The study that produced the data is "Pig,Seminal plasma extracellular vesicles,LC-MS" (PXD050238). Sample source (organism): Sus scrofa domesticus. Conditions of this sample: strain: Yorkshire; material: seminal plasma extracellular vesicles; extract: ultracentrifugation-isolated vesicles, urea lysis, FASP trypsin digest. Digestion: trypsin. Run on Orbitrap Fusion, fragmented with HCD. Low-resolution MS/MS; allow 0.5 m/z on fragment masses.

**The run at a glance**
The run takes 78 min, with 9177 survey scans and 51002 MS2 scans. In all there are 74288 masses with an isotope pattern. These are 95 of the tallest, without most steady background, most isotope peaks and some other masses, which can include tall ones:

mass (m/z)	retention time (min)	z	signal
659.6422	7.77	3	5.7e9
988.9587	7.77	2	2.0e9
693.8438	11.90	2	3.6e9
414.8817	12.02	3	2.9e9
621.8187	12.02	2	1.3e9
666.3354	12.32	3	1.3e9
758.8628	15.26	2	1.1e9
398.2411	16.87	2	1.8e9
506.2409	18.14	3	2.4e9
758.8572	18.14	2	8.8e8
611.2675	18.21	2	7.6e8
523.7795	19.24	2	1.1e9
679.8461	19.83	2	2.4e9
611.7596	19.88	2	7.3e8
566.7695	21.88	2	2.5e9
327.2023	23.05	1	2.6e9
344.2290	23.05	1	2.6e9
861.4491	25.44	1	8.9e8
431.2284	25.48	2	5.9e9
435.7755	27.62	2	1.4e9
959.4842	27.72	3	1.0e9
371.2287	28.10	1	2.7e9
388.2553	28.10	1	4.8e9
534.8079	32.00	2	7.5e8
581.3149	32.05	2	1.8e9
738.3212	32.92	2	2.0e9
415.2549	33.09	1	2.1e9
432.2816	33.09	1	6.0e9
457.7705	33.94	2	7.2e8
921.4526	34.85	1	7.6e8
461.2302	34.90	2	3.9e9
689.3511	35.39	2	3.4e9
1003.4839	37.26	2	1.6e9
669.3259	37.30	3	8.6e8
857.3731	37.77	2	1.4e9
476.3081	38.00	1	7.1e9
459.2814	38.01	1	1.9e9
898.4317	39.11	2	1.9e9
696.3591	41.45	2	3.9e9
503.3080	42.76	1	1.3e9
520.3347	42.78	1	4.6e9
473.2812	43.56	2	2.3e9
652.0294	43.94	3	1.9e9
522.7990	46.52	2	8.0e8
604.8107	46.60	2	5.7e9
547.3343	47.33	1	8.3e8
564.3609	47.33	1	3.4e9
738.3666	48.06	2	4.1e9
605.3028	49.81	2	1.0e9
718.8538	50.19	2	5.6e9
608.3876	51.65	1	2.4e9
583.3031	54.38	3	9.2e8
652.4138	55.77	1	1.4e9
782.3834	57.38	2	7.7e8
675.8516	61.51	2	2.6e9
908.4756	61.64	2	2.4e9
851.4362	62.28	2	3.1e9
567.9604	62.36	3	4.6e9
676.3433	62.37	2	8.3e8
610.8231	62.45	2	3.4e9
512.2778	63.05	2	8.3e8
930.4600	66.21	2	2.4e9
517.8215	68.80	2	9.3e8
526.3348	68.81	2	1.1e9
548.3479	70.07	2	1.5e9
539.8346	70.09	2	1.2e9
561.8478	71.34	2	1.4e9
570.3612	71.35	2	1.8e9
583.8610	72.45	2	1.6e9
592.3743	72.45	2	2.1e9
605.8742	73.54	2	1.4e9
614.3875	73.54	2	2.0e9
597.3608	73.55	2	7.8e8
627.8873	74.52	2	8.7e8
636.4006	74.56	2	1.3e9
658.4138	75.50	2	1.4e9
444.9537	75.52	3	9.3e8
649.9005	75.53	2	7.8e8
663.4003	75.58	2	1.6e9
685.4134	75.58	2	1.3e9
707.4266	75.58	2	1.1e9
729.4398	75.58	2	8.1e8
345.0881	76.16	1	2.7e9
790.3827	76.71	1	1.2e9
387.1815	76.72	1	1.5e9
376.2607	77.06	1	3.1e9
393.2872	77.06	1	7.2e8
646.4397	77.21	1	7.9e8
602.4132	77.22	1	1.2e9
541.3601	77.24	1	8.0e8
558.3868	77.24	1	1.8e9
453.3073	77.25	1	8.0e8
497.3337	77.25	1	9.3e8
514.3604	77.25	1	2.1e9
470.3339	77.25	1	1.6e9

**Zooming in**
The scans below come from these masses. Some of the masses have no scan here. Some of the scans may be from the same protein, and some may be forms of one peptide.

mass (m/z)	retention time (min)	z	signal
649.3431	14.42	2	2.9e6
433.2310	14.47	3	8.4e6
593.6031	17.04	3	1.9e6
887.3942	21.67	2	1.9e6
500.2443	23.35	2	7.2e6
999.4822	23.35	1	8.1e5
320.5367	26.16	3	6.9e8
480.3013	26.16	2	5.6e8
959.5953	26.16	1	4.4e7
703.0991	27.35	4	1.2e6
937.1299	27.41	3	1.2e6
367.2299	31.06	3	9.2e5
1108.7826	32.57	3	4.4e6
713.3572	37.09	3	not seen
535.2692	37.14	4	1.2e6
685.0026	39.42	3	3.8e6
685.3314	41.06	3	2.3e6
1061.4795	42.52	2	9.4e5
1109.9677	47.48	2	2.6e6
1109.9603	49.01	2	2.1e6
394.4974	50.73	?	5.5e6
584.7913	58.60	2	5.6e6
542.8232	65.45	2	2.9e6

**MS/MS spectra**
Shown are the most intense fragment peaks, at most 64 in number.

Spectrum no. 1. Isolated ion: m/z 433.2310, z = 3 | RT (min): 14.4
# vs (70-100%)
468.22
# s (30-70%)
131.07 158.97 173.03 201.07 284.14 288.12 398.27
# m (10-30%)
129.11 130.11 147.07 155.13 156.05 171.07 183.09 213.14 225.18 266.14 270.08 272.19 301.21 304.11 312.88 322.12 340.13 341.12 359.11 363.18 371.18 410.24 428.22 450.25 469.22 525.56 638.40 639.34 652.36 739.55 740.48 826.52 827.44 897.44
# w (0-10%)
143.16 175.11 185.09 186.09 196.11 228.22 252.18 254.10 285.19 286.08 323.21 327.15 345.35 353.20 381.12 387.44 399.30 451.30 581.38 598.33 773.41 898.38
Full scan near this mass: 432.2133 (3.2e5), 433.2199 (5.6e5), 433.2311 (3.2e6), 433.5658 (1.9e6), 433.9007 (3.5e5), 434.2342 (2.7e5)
Likeliest peptide: ISAEASTGLPSHK (almost certain, 99%)
Peak labels:
y1-H2O	129.11
y1	147.07
a2	173.03
b2-H2O	183.09
b2	201.07
b3-H2O	254.10
y2-H2O	266.14
b3	272.19
y2	284.14
y3-H2O	353.20
b8 2+	359.11
y3	371.18
y4-H2O	450.25
y4	468.22
y4 isotope	469.22
y5	581.38
y6	638.40
y6 isotope	639.34
y8	826.52
y8 isotope	827.44
y9	897.44
y9 isotope	898.38

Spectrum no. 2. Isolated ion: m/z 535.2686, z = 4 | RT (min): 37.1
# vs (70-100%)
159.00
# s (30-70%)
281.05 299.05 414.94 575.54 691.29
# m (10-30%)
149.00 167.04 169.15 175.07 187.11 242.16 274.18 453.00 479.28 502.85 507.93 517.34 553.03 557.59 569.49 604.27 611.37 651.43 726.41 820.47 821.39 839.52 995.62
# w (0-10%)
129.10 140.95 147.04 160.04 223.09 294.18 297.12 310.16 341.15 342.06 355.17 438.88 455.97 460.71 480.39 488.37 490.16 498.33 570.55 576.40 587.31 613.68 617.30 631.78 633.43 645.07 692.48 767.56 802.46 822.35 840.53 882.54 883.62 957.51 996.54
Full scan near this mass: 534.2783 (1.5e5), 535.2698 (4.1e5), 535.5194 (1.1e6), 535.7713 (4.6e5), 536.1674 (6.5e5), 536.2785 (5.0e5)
Likeliest peptide: SVIDLRPEDVGHESGSLGDR (almost certain, 99%)
Peak labels:
a2	159.00
b2-H2O	169.15
y1	175.07
b2	187.11
y5 2+	274.18
y9 2+	479.28
y10 2+	507.93
y11 2+	557.59
y16 3+	575.54
y6-NH3	587.31
y6	604.27
y7	691.29
y7 isotope	692.48
y8	820.47
y8 isotope	821.39
y9	957.51

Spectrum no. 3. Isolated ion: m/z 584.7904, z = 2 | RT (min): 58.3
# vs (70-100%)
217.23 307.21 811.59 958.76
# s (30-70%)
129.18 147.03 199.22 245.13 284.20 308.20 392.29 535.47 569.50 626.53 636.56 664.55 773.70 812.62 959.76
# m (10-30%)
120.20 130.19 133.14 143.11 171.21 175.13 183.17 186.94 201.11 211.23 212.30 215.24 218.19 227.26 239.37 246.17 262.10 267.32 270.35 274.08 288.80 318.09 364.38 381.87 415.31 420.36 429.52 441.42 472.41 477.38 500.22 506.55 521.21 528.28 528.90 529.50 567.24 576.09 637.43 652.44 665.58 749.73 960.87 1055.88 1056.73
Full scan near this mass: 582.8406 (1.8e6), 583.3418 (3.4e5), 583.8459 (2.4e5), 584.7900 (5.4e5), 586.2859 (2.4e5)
Likeliest peptide: IPFFEDIC(+57.02)K (almost certain, 99%)
Peak labels:
immonium F	120.20
y1-H2O	129.18
y1	147.03
a2	183.17
b2	211.23
y2	307.21
y3	420.36
y4	535.47
precursor-H2O 2+	576.09
y5	664.55
b6	749.73
y6	811.59
y7	958.76
y7 isotope	959.76
y8	1055.88

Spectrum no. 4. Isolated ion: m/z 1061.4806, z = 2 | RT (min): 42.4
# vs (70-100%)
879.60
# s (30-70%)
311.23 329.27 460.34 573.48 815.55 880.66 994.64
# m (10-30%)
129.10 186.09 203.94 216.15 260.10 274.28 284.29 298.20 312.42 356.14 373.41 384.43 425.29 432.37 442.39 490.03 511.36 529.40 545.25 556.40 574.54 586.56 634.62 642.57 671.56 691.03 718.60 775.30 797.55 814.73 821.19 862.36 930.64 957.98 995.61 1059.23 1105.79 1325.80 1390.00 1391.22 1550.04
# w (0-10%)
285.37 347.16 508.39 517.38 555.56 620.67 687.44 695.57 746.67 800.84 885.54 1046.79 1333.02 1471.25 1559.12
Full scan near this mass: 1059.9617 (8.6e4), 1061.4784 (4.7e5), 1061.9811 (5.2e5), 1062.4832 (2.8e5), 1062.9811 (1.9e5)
Likeliest peptide: LSQMIC(+57.02)GPLQDPC(+57.02)NM(+15.99)DVK (highly likely, 90%)
Peak labels:
b3-H2O	311.23
b3	329.27
a4	432.37
b4-H2O	442.39
b4	460.34
y4	508.39
b5-H2O	555.56
b5-NH3	556.40
b5	573.48
y12 2+	695.57
y7	879.60
y7 isotope	880.66
y8	994.64
y8 isotope	995.61
y12	1390.00

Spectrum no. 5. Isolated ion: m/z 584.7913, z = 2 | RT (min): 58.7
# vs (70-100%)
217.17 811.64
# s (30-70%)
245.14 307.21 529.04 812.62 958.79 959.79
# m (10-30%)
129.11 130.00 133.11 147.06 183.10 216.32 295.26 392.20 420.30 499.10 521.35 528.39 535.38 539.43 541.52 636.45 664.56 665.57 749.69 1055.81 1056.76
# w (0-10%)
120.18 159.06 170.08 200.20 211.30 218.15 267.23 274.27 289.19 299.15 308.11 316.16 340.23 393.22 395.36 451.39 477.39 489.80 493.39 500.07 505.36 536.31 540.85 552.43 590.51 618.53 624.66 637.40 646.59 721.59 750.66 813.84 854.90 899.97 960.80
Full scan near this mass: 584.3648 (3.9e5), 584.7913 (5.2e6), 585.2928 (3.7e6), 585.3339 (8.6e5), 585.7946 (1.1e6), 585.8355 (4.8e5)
The same precursor as scan 3 and at about the same time. The peaks in common include that scan's y1, y2, y3, y4, y5, y6, y7 and y8.
Likeliest peptide: IPFFEDIC(+57.02)K (almost certain, 99%)
Peak labels:
immonium F	120.18
y1	147.06
b2	211.30
y2-H2O	289.19
y2	307.21
b3-H2O	340.23
y3	420.30
a4	477.39
b4	505.36
y8 2+	528.39
y4	535.38
y4 isotope	536.31
y5-H2O	646.59
y5	664.56
y5 isotope	665.57
a6	721.59
b6	749.69
b6 isotope	750.66
y6	811.64
y6 isotope	812.62
y7	958.79
y7 isotope	959.79
y8	1055.81
y8 isotope	1056.76

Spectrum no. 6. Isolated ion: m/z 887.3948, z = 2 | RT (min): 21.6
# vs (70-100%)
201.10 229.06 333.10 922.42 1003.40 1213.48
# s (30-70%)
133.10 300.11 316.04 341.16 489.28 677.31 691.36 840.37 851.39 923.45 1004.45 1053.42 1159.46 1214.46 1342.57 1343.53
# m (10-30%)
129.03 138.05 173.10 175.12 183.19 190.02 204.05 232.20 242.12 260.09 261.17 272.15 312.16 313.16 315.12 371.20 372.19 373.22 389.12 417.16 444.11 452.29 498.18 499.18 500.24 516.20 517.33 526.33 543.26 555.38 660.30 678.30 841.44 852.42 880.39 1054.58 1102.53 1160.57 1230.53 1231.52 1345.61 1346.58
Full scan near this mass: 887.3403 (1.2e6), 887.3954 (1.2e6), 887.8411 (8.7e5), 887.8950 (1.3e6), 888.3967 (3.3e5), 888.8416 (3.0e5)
Likeliest peptide: VEAEDAGVYYC(+57.02)QQNK (almost certain, 99%)
Peak labels:
y1-H2O	129.03
a2	201.10
b2	229.06
y2	261.17
a3	272.15
b3	300.11
y3-H2O	371.20
y3-NH3	372.19
y3	389.12
y4-H2O	499.18
y4-NH3	500.24
a5	516.20
y4	517.33
y5-NH3	660.30
y5	677.31
y5 isotope	678.30
y6	840.37
y6 isotope	841.44
y7	1003.40
y7 isotope	1004.45
y8	1102.53
y9	1159.46
y9 isotope	1160.57
y10	1230.53
y10 isotope	1231.52
y11	1345.61
y11 isotope	1346.58

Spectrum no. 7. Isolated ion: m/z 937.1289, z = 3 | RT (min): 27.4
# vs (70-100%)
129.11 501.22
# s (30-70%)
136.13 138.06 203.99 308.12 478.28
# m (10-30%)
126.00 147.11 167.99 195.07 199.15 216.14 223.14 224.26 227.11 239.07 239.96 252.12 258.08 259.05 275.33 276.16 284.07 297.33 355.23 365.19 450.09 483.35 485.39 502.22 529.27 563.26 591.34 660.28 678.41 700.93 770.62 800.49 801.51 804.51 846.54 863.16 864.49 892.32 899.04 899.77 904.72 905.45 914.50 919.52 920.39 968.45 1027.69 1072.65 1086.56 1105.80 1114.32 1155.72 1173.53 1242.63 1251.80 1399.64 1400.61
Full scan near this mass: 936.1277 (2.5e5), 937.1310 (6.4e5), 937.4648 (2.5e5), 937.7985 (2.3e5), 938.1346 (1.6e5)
Likeliest peptide: LGHGLLSGEYSKPAPESGDGEQVPEQK (almost certain, 99%)
Peak labels:
y1-H2O	129.11
immonium Y	136.13
y2 2+	138.06
y1	147.11
y2-NH3	258.08
b3	308.12
b4	365.19
b5	478.28
y4	501.22
y4 isotope	502.22
b6	591.34
b7-H2O	660.28
b7	678.41
b23 3+	770.62
b9	864.49
y8	914.50
y10 or a11	1086.56
b22 2+	1105.80
y11	1173.53
b12	1242.63
y24 2+	1251.80
y13	1399.64
y13 isotope	1400.61

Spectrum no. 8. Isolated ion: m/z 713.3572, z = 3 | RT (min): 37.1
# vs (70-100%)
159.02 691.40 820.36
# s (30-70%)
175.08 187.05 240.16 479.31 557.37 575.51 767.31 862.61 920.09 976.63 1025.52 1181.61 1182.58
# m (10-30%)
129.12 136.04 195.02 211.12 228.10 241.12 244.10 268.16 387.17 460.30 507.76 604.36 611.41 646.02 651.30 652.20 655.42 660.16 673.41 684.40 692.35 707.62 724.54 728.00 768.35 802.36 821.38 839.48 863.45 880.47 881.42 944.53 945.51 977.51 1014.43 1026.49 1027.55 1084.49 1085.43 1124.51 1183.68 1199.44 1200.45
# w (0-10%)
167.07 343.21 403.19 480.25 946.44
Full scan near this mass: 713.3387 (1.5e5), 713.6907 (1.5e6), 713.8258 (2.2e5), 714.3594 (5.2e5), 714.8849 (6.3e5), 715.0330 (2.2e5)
Same neutral mass as scan 2, at another charge and at about the same time. The peaks in common include that scan's y1, y6, y7, y8, y9 2+, y10 2+, y11 2+ and y16 3+.
Likeliest peptide: SVIDLRPEDVGHESGSLGDR (almost certain, 99%)
Peak labels:
a2	159.02
y1	175.08
b2	187.05
a4	387.17
y4	460.30
y9 2+	479.31
y10 2+	507.76
y11 2+	557.37
y16 3+	575.51
y6	604.36
b12 2+	660.16
b6	684.40
y7	691.40
y7 isotope	692.35
precursor-H2O 3+	707.62
b13 2+	724.54
y14 2+	728.00
y8-H2O	802.36
y8	820.36
y8 isotope	821.38
y16 2+	862.61
y17 2+	920.09
y18 2+	976.63
y10	1014.43
b9	1025.52
b9 isotope	1026.49
b10	1124.51
b11	1181.61
b11 isotope	1182.58

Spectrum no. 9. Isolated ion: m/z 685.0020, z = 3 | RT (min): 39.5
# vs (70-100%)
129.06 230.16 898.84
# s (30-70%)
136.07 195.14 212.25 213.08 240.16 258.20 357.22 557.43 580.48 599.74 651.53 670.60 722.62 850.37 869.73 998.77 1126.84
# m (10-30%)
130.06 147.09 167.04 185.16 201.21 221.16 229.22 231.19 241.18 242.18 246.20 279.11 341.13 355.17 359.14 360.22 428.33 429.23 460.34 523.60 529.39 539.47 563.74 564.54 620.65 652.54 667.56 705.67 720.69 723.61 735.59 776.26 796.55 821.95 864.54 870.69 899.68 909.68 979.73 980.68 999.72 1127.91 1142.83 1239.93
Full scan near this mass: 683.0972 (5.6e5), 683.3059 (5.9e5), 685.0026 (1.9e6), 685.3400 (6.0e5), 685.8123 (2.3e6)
Likeliest peptide: QEPGSDAEIKEFAAGYNVK (almost certain, 98%)
Peak labels:
immonium Y	136.07
y1	147.09
a2	230.16
y2	246.20
b2	258.20
b3	355.17
y3	360.22
y4	523.60
y5	580.48
y17 3+	599.74
y11 2+	620.65
y6	651.53
y6 isotope	652.54
y13 2+	720.69
y7	722.62
y7 isotope	723.61
b8-H2O	796.55
y16 2+	850.37
y8	869.73
y8 isotope	870.69
y17 2+	898.84
y9	998.77
y9 isotope	999.72
y10	1126.84
y10 isotope	1127.91
y11	1239.93

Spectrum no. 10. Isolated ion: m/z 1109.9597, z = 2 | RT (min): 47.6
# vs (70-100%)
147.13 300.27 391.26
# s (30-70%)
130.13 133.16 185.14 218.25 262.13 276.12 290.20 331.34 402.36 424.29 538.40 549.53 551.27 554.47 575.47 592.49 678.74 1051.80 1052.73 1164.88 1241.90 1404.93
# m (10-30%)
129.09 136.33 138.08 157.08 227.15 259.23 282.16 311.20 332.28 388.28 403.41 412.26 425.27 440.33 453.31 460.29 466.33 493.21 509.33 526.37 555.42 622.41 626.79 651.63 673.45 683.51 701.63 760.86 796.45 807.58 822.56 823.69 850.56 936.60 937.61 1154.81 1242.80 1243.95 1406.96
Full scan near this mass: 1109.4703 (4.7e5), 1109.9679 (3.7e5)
Likeliest peptide: TC(+57.02)EYFIYSGC(+57.02)DGN(+0.98)LNNYK (less likely, 30%); or TC(+57.02)EYFIYSGC(+57.02)DGNLNNYK with an M+1 precursor (less likely, 15%)
Either deamidation, or the instrument picked a heavier isotope.
Peak labels for the first candidate:
y1-H2O	129.09
immonium Y	136.33
y1	147.13
b2	262.13
b3	391.26
y3	424.29
a4	526.37
y4	538.40
b4	554.47
y5	651.63
a5	673.45
b5-H2O	683.51
b6-H2O	796.45

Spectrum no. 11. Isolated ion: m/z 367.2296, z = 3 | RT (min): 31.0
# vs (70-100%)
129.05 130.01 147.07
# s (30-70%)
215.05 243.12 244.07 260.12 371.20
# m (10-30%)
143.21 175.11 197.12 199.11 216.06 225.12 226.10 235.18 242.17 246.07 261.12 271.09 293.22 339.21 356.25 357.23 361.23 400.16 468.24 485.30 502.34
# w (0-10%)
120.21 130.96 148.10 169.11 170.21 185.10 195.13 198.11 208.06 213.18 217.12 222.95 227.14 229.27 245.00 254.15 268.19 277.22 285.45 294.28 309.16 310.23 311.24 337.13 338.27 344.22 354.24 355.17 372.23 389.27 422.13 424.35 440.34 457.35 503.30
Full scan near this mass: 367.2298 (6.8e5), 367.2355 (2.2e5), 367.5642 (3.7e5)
Likeliest peptide: LKNELLEIK (almost certain, 99%)
Peak labels:
y1-H2O	129.05
y1	147.07
b2-NH3	225.12
b2	242.17
b4 2+	243.12
y2	260.12
b3-NH3	339.21
b3 or b6 2+	356.25
y3	389.27
b4	485.30
y4	502.34
y4 isotope	503.30

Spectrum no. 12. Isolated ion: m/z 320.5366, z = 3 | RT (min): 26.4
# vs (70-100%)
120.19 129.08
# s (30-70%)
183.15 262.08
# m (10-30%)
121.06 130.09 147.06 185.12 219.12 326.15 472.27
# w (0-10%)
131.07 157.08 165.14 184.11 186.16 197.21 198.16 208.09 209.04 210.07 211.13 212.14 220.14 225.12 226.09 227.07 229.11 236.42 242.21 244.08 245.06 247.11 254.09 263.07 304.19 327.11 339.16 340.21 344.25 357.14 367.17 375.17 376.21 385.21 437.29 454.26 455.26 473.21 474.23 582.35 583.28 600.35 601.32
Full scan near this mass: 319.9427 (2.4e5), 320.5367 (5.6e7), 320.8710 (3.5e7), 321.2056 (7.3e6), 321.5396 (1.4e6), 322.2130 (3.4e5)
Likeliest peptide: FVIKPIDK (highly likely, 90%)
Peak labels:
immonium F	120.19
y1-H2O	129.08
y1	147.06
a2	219.12
y2-H2O	244.08
b2	247.11
y2	262.08
y3	375.17
y3 isotope	376.21
y4-H2O	454.26
y4-H2O isotope	455.26
y4	472.27
y4 isotope	473.21
y5-H2O	582.35
y5	600.35
y5 isotope	601.32

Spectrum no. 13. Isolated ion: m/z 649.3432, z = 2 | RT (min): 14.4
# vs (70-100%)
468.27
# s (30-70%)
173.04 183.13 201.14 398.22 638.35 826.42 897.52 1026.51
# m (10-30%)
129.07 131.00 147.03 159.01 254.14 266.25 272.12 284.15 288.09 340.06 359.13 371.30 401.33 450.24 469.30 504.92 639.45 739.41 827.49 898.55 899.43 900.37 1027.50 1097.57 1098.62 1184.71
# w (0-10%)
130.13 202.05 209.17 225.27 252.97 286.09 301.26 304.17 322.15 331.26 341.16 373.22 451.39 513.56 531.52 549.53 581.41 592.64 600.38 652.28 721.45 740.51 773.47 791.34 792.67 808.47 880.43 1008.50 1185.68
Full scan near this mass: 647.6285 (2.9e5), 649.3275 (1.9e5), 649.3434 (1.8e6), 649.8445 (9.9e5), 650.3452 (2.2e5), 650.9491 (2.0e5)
Same neutral mass as scan 1, at another charge and at about the same time. Shared peaks include scan 1's y1, y2, y3, y4, y5, y6, y8 and y9.
Likeliest peptide: ISAEASTGLPSHK (almost certain, 99%)
Peak labels:
y1-H2O	129.07
y1	147.03
a2	173.04
b2-H2O	183.13
b2	201.14
b3-H2O	254.14
y2-H2O	266.25
b3	272.12
y2	284.15
y3	371.30
a4	373.22
b4	401.33
y4-H2O	450.24
y4-H2O isotope	451.39
y4	468.27
y4 isotope	469.30
y10-H2O 2+	504.92
y11 2+	549.53
y5	581.41
y6	638.35
y6 isotope	639.45
y7-H2O	721.45
y7	739.41
y7 isotope	740.51
y8-H2O	808.47
y8	826.42
y8 isotope	827.49
y9-NH3	880.43
y9	897.52
y9 isotope	898.55
y10-H2O	1008.50
y10	1026.51
y10 isotope	1027.50
y11	1097.57
y11 isotope	1098.62
y12	1184.71
y12 isotope	1185.68

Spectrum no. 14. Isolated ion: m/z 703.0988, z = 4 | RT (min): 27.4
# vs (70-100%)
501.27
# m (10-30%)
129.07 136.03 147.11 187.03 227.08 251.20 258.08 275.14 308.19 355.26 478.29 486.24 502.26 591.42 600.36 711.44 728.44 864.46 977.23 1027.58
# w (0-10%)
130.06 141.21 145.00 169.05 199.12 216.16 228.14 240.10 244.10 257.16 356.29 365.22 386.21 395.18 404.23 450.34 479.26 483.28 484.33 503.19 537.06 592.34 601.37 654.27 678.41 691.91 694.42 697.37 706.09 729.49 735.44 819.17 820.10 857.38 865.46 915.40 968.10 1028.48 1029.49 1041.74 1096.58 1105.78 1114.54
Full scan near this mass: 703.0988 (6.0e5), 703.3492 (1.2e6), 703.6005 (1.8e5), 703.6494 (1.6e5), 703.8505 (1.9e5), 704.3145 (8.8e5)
Same neutral mass as scan 7, at another charge and at about the same time. The peaks in common include that scan's b4, b5, b6, b7, b9, b22 2+, y1 and y4.
Likeliest peptide: LGHGLLSGEYSKPAPESGDGEQVPEQK (almost certain, 99%)
Peak labels:
y1-H2O	129.07
immonium Y	136.03
y1	147.11
y4 2+	251.20
y2-H2O	257.16
y2-NH3	258.08
y2	275.14
b3	308.19
b4	365.22
y3-H2O	386.21
y3	404.23
a5	450.34
b5	478.29
b5 isotope	479.26
y4-H2O	483.28
y4-NH3	484.33
y4	501.27
y4 isotope	502.26
b6	591.42
y5	600.36
b7	678.41
b14 2+	706.09
y20 3+ or y6-NH3	711.44
y6	728.44
y6 isotope	729.49
b8	735.44
b16 2+	819.17
y7	857.38
b9	864.46
b9 isotope	865.46
b20-H2O 2+	968.10
b20 2+	977.23
b10	1027.58
b10 isotope	1028.48
b21 2+	1041.74
b22 2+	1105.78
b11	1114.54

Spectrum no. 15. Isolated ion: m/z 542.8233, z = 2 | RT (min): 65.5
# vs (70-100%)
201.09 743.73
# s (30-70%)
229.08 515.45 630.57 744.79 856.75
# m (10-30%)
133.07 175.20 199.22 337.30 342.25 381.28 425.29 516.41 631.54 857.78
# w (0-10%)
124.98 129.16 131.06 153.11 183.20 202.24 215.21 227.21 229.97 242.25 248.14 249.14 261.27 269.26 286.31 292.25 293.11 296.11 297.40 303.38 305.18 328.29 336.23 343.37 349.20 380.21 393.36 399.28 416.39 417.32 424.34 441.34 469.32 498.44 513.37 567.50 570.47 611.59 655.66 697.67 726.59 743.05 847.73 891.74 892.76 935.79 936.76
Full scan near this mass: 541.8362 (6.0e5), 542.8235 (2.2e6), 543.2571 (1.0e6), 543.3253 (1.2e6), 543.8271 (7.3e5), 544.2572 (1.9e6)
Likeliest peptide: DLILN(+0.98)VLQR (almost certain, 99%)
Peak labels:
y1	175.20
a2	201.09
b2	229.08
y2-NH3	286.31
y2	303.38
b3	342.25
y3-NH3	399.28
y3	416.39
y3 isotope	417.32
y4-NH3	498.44
y4	515.45
y4 isotope	516.41
b5	570.47
y5	630.57
y5 isotope	631.54
y6-NH3	726.59
y6	743.73
y6 isotope	744.79
y7	856.75
y7 isotope	857.78

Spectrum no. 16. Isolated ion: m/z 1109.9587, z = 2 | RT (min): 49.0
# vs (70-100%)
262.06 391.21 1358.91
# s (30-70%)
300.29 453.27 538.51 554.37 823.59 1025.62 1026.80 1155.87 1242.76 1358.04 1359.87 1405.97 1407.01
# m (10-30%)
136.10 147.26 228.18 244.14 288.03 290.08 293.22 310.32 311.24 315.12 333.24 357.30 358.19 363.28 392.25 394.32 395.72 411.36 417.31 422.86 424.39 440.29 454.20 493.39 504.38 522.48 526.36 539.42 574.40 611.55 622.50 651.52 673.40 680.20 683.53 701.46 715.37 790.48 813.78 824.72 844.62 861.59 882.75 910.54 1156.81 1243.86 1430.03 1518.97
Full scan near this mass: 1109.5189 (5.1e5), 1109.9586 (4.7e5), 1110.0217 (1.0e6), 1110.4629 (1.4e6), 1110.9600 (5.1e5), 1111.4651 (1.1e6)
Likeliest peptide: TC(+57.02)EYFIYSGC(+57.02)DGN(+0.98)LNNYK (highly likely, 85%); or TC(+57.02)EYFIYSGC(+57.02)DGNLN(+0.98)NYK (less likely, 5%)
Positional isomers that this scan does not fully resolve.
Peak labels for the first candidate:
immonium Y	136.10
y1	147.26
b2-H2O	244.14
b2	262.06
y2	310.32
a3	363.28
b3	391.21
b3 isotope	392.25
y3	424.39
a4	526.36
y4	538.51
y4 isotope	539.42
b4	554.37
y5	651.52
a5	673.40
b5-H2O	683.53
b5	701.46
y7	823.59
y7 isotope	824.72
y10	1155.87
y10 isotope	1156.81
y11	1242.76
y11 isotope	1243.86
y12	1405.97
y12 isotope	1407.01
y13	1518.97

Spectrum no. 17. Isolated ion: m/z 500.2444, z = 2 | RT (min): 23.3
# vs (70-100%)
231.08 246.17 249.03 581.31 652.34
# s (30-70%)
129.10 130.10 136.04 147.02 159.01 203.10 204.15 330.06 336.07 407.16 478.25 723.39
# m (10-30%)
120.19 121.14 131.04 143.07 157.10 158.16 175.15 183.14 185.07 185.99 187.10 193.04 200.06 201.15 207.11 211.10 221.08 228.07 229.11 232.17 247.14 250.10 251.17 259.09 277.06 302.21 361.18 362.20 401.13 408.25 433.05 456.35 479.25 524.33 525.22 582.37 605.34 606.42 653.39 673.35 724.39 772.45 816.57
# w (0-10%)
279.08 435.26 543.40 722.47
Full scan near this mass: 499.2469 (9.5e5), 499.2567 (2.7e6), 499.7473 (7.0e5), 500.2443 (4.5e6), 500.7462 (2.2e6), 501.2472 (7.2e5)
Likeliest peptide: EFAAGYN(+0.98)VK (almost certain, 99%)
Peak labels:
immonium F	120.19
y1-H2O	129.10
immonium Y	136.04
y1	147.02
y2-NH3	229.11
y2	246.17
a2	249.03
b2-H2O	259.09
b2	277.06
b3-H2O	330.06
y3	361.18
b4-H2O	401.13
y4	524.33
y5	581.31
y5 isotope	582.37
y6	652.34
y6 isotope	653.39
y7	723.39
y7 isotope	724.39

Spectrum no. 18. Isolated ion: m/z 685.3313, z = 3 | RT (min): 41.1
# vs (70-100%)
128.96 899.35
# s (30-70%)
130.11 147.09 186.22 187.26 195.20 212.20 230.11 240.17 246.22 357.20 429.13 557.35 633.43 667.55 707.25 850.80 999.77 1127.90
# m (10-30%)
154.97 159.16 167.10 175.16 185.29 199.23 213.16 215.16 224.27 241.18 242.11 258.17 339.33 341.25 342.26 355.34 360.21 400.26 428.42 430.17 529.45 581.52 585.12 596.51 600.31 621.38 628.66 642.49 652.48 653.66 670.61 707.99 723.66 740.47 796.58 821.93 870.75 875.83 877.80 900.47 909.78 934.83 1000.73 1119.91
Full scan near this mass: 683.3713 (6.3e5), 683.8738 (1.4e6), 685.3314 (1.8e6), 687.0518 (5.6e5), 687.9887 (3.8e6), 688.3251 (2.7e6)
Against scan 9, this peptide measures about 0.99 Da heavier. Shared peaks include scan 9's b2, b3, y1, y2 and y16 2+.
Likeliest peptide: QEPGSDAEIKEFAAGYN(+0.98)VK (more likely than not, 80%)
Peak labels:
y1	147.09
a2	230.11
b2-H2O	240.17
y2	246.22
b2	258.17
b3	355.34
y5	581.52
y6	652.48
y7	723.66
y15 2+	821.93
y16 2+	850.80
y17 2+	899.35
y9	999.77
y9 isotope	1000.73

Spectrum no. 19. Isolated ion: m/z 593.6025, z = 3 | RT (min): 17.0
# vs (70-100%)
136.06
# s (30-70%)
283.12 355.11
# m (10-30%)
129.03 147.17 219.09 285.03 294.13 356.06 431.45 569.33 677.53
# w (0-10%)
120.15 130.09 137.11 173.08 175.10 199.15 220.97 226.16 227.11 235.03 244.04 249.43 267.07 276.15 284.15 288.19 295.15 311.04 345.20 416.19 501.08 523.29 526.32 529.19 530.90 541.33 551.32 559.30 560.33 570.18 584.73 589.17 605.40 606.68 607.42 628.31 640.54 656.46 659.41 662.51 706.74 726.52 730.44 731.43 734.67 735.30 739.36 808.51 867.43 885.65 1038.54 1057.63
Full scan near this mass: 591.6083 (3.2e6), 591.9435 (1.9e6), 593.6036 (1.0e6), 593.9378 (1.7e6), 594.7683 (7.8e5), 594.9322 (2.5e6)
Likeliest peptide: YFDGSGGNNHAVEHFK (almost certain, 99%)
Peak labels:
immonium F	120.15
y1-H2O	129.03
immonium Y	136.06
y1	147.17
a2	283.12
y2	294.13
b2	311.04
y3	431.45
y11 2+	605.40
y5	659.41
y13 2+	677.53
y6	730.44
y6 isotope	731.43
y14 2+	735.30
y7	867.43

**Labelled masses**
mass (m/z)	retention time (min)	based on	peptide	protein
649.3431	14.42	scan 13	ISAEASTGLPSHK	SYTL4
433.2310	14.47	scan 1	ISAEASTGLPSHK	SYTL4
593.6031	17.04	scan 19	YFDGSGGNNHAVEHFK	Ubiquitin carboxyl-terminal hydrolase (A0A480ITH0)
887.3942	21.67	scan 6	VEAEDAGVYYC(+57.02)QQNK	Ig-like domain-containing protein (A0A4X1W4H6)
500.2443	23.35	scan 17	EFAAGYN(+0.98)VK	GPX4
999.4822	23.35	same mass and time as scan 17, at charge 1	EFAAGYN(+0.98)VK	GPX4
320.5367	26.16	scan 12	FVIKPIDK	EZR (or a close relative)
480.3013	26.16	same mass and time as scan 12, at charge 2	FVIKPIDK	EZR (or a close relative)
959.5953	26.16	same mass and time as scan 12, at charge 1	FVIKPIDK	EZR (or a close relative)
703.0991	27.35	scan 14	LGHGLLSGEYSKPAPESGDGEQVPEQK	Ubiquitin carboxyl-terminal hydrolase (A0A480ITH0)
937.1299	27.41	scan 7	LGHGLLSGEYSKPAPESGDGEQVPEQK	Ubiquitin carboxyl-terminal hydrolase (A0A480ITH0)
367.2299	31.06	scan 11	LKNELLEIK	SYTL4
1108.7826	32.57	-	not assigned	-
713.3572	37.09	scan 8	SVIDLRPEDVGHESGSLGDR	SYTL4
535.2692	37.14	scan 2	SVIDLRPEDVGHESGSLGDR	SYTL4
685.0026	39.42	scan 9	QEPGSDAEIKEFAAGYNVK	GPX4
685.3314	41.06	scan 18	QEPGSDAEIKEFAAGYN(+0.98)VK (uncertain)	GPX4, if the peptide is right
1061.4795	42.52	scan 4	LSQMIC(+57.02)GPLQDPC(+57.02)NM(+15.99)DVK	BPTI/Kunitz inhibitor domain-containing protein (A0A8D1DWH1)
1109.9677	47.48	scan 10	TC(+57.02)EYFIYSGC(+57.02)DGN(+0.98)LNNYK (only a guess)	BPTI/Kunitz inhibitor domain-containing protein (A0A8D1DWH1), if the peptide is right
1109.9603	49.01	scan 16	TC(+57.02)EYFIYSGC(+57.02)DGN(+0.98)LNNYK (site uncertain)	BPTI/Kunitz inhibitor domain-containing protein (A0A8D1DWH1)
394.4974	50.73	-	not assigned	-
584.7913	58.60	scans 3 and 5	IPFFEDIC(+57.02)K	SERINC5
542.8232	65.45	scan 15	DLILN(+0.98)VLQR	SYTL4

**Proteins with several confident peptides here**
- Scans 1, 2, 8, 11, 13 and 15: 4 peptides of Synaptotagmin-like protein 4 (SYTL4, A0A8D1Y5H9). These scans cover residues 16-24, 39-47, 324-343 and 534-546 of its 721 residues.
- Scans 4 and 16: 2 peptides of BPTI/Kunitz inhibitor domain-containing protein (A0A8D1DWH1). These scans cover residues 109-126 and 145-162 of its 191 residues. Scan 10 may belong here too.
- Scans 7, 14 and 19: 2 peptides of Ubiquitin carboxyl-terminal hydrolase (A0A480ITH0). These scans cover residues 223-238 and 380-406 of its 858 residues.
- Scans 9 and 17: 2 peptides of Phospholipid hydroperoxide glutathione peroxidase (GPX4, P36968). These scans cover residues 108-126 of its 197 residues. Scan 18 may belong here too.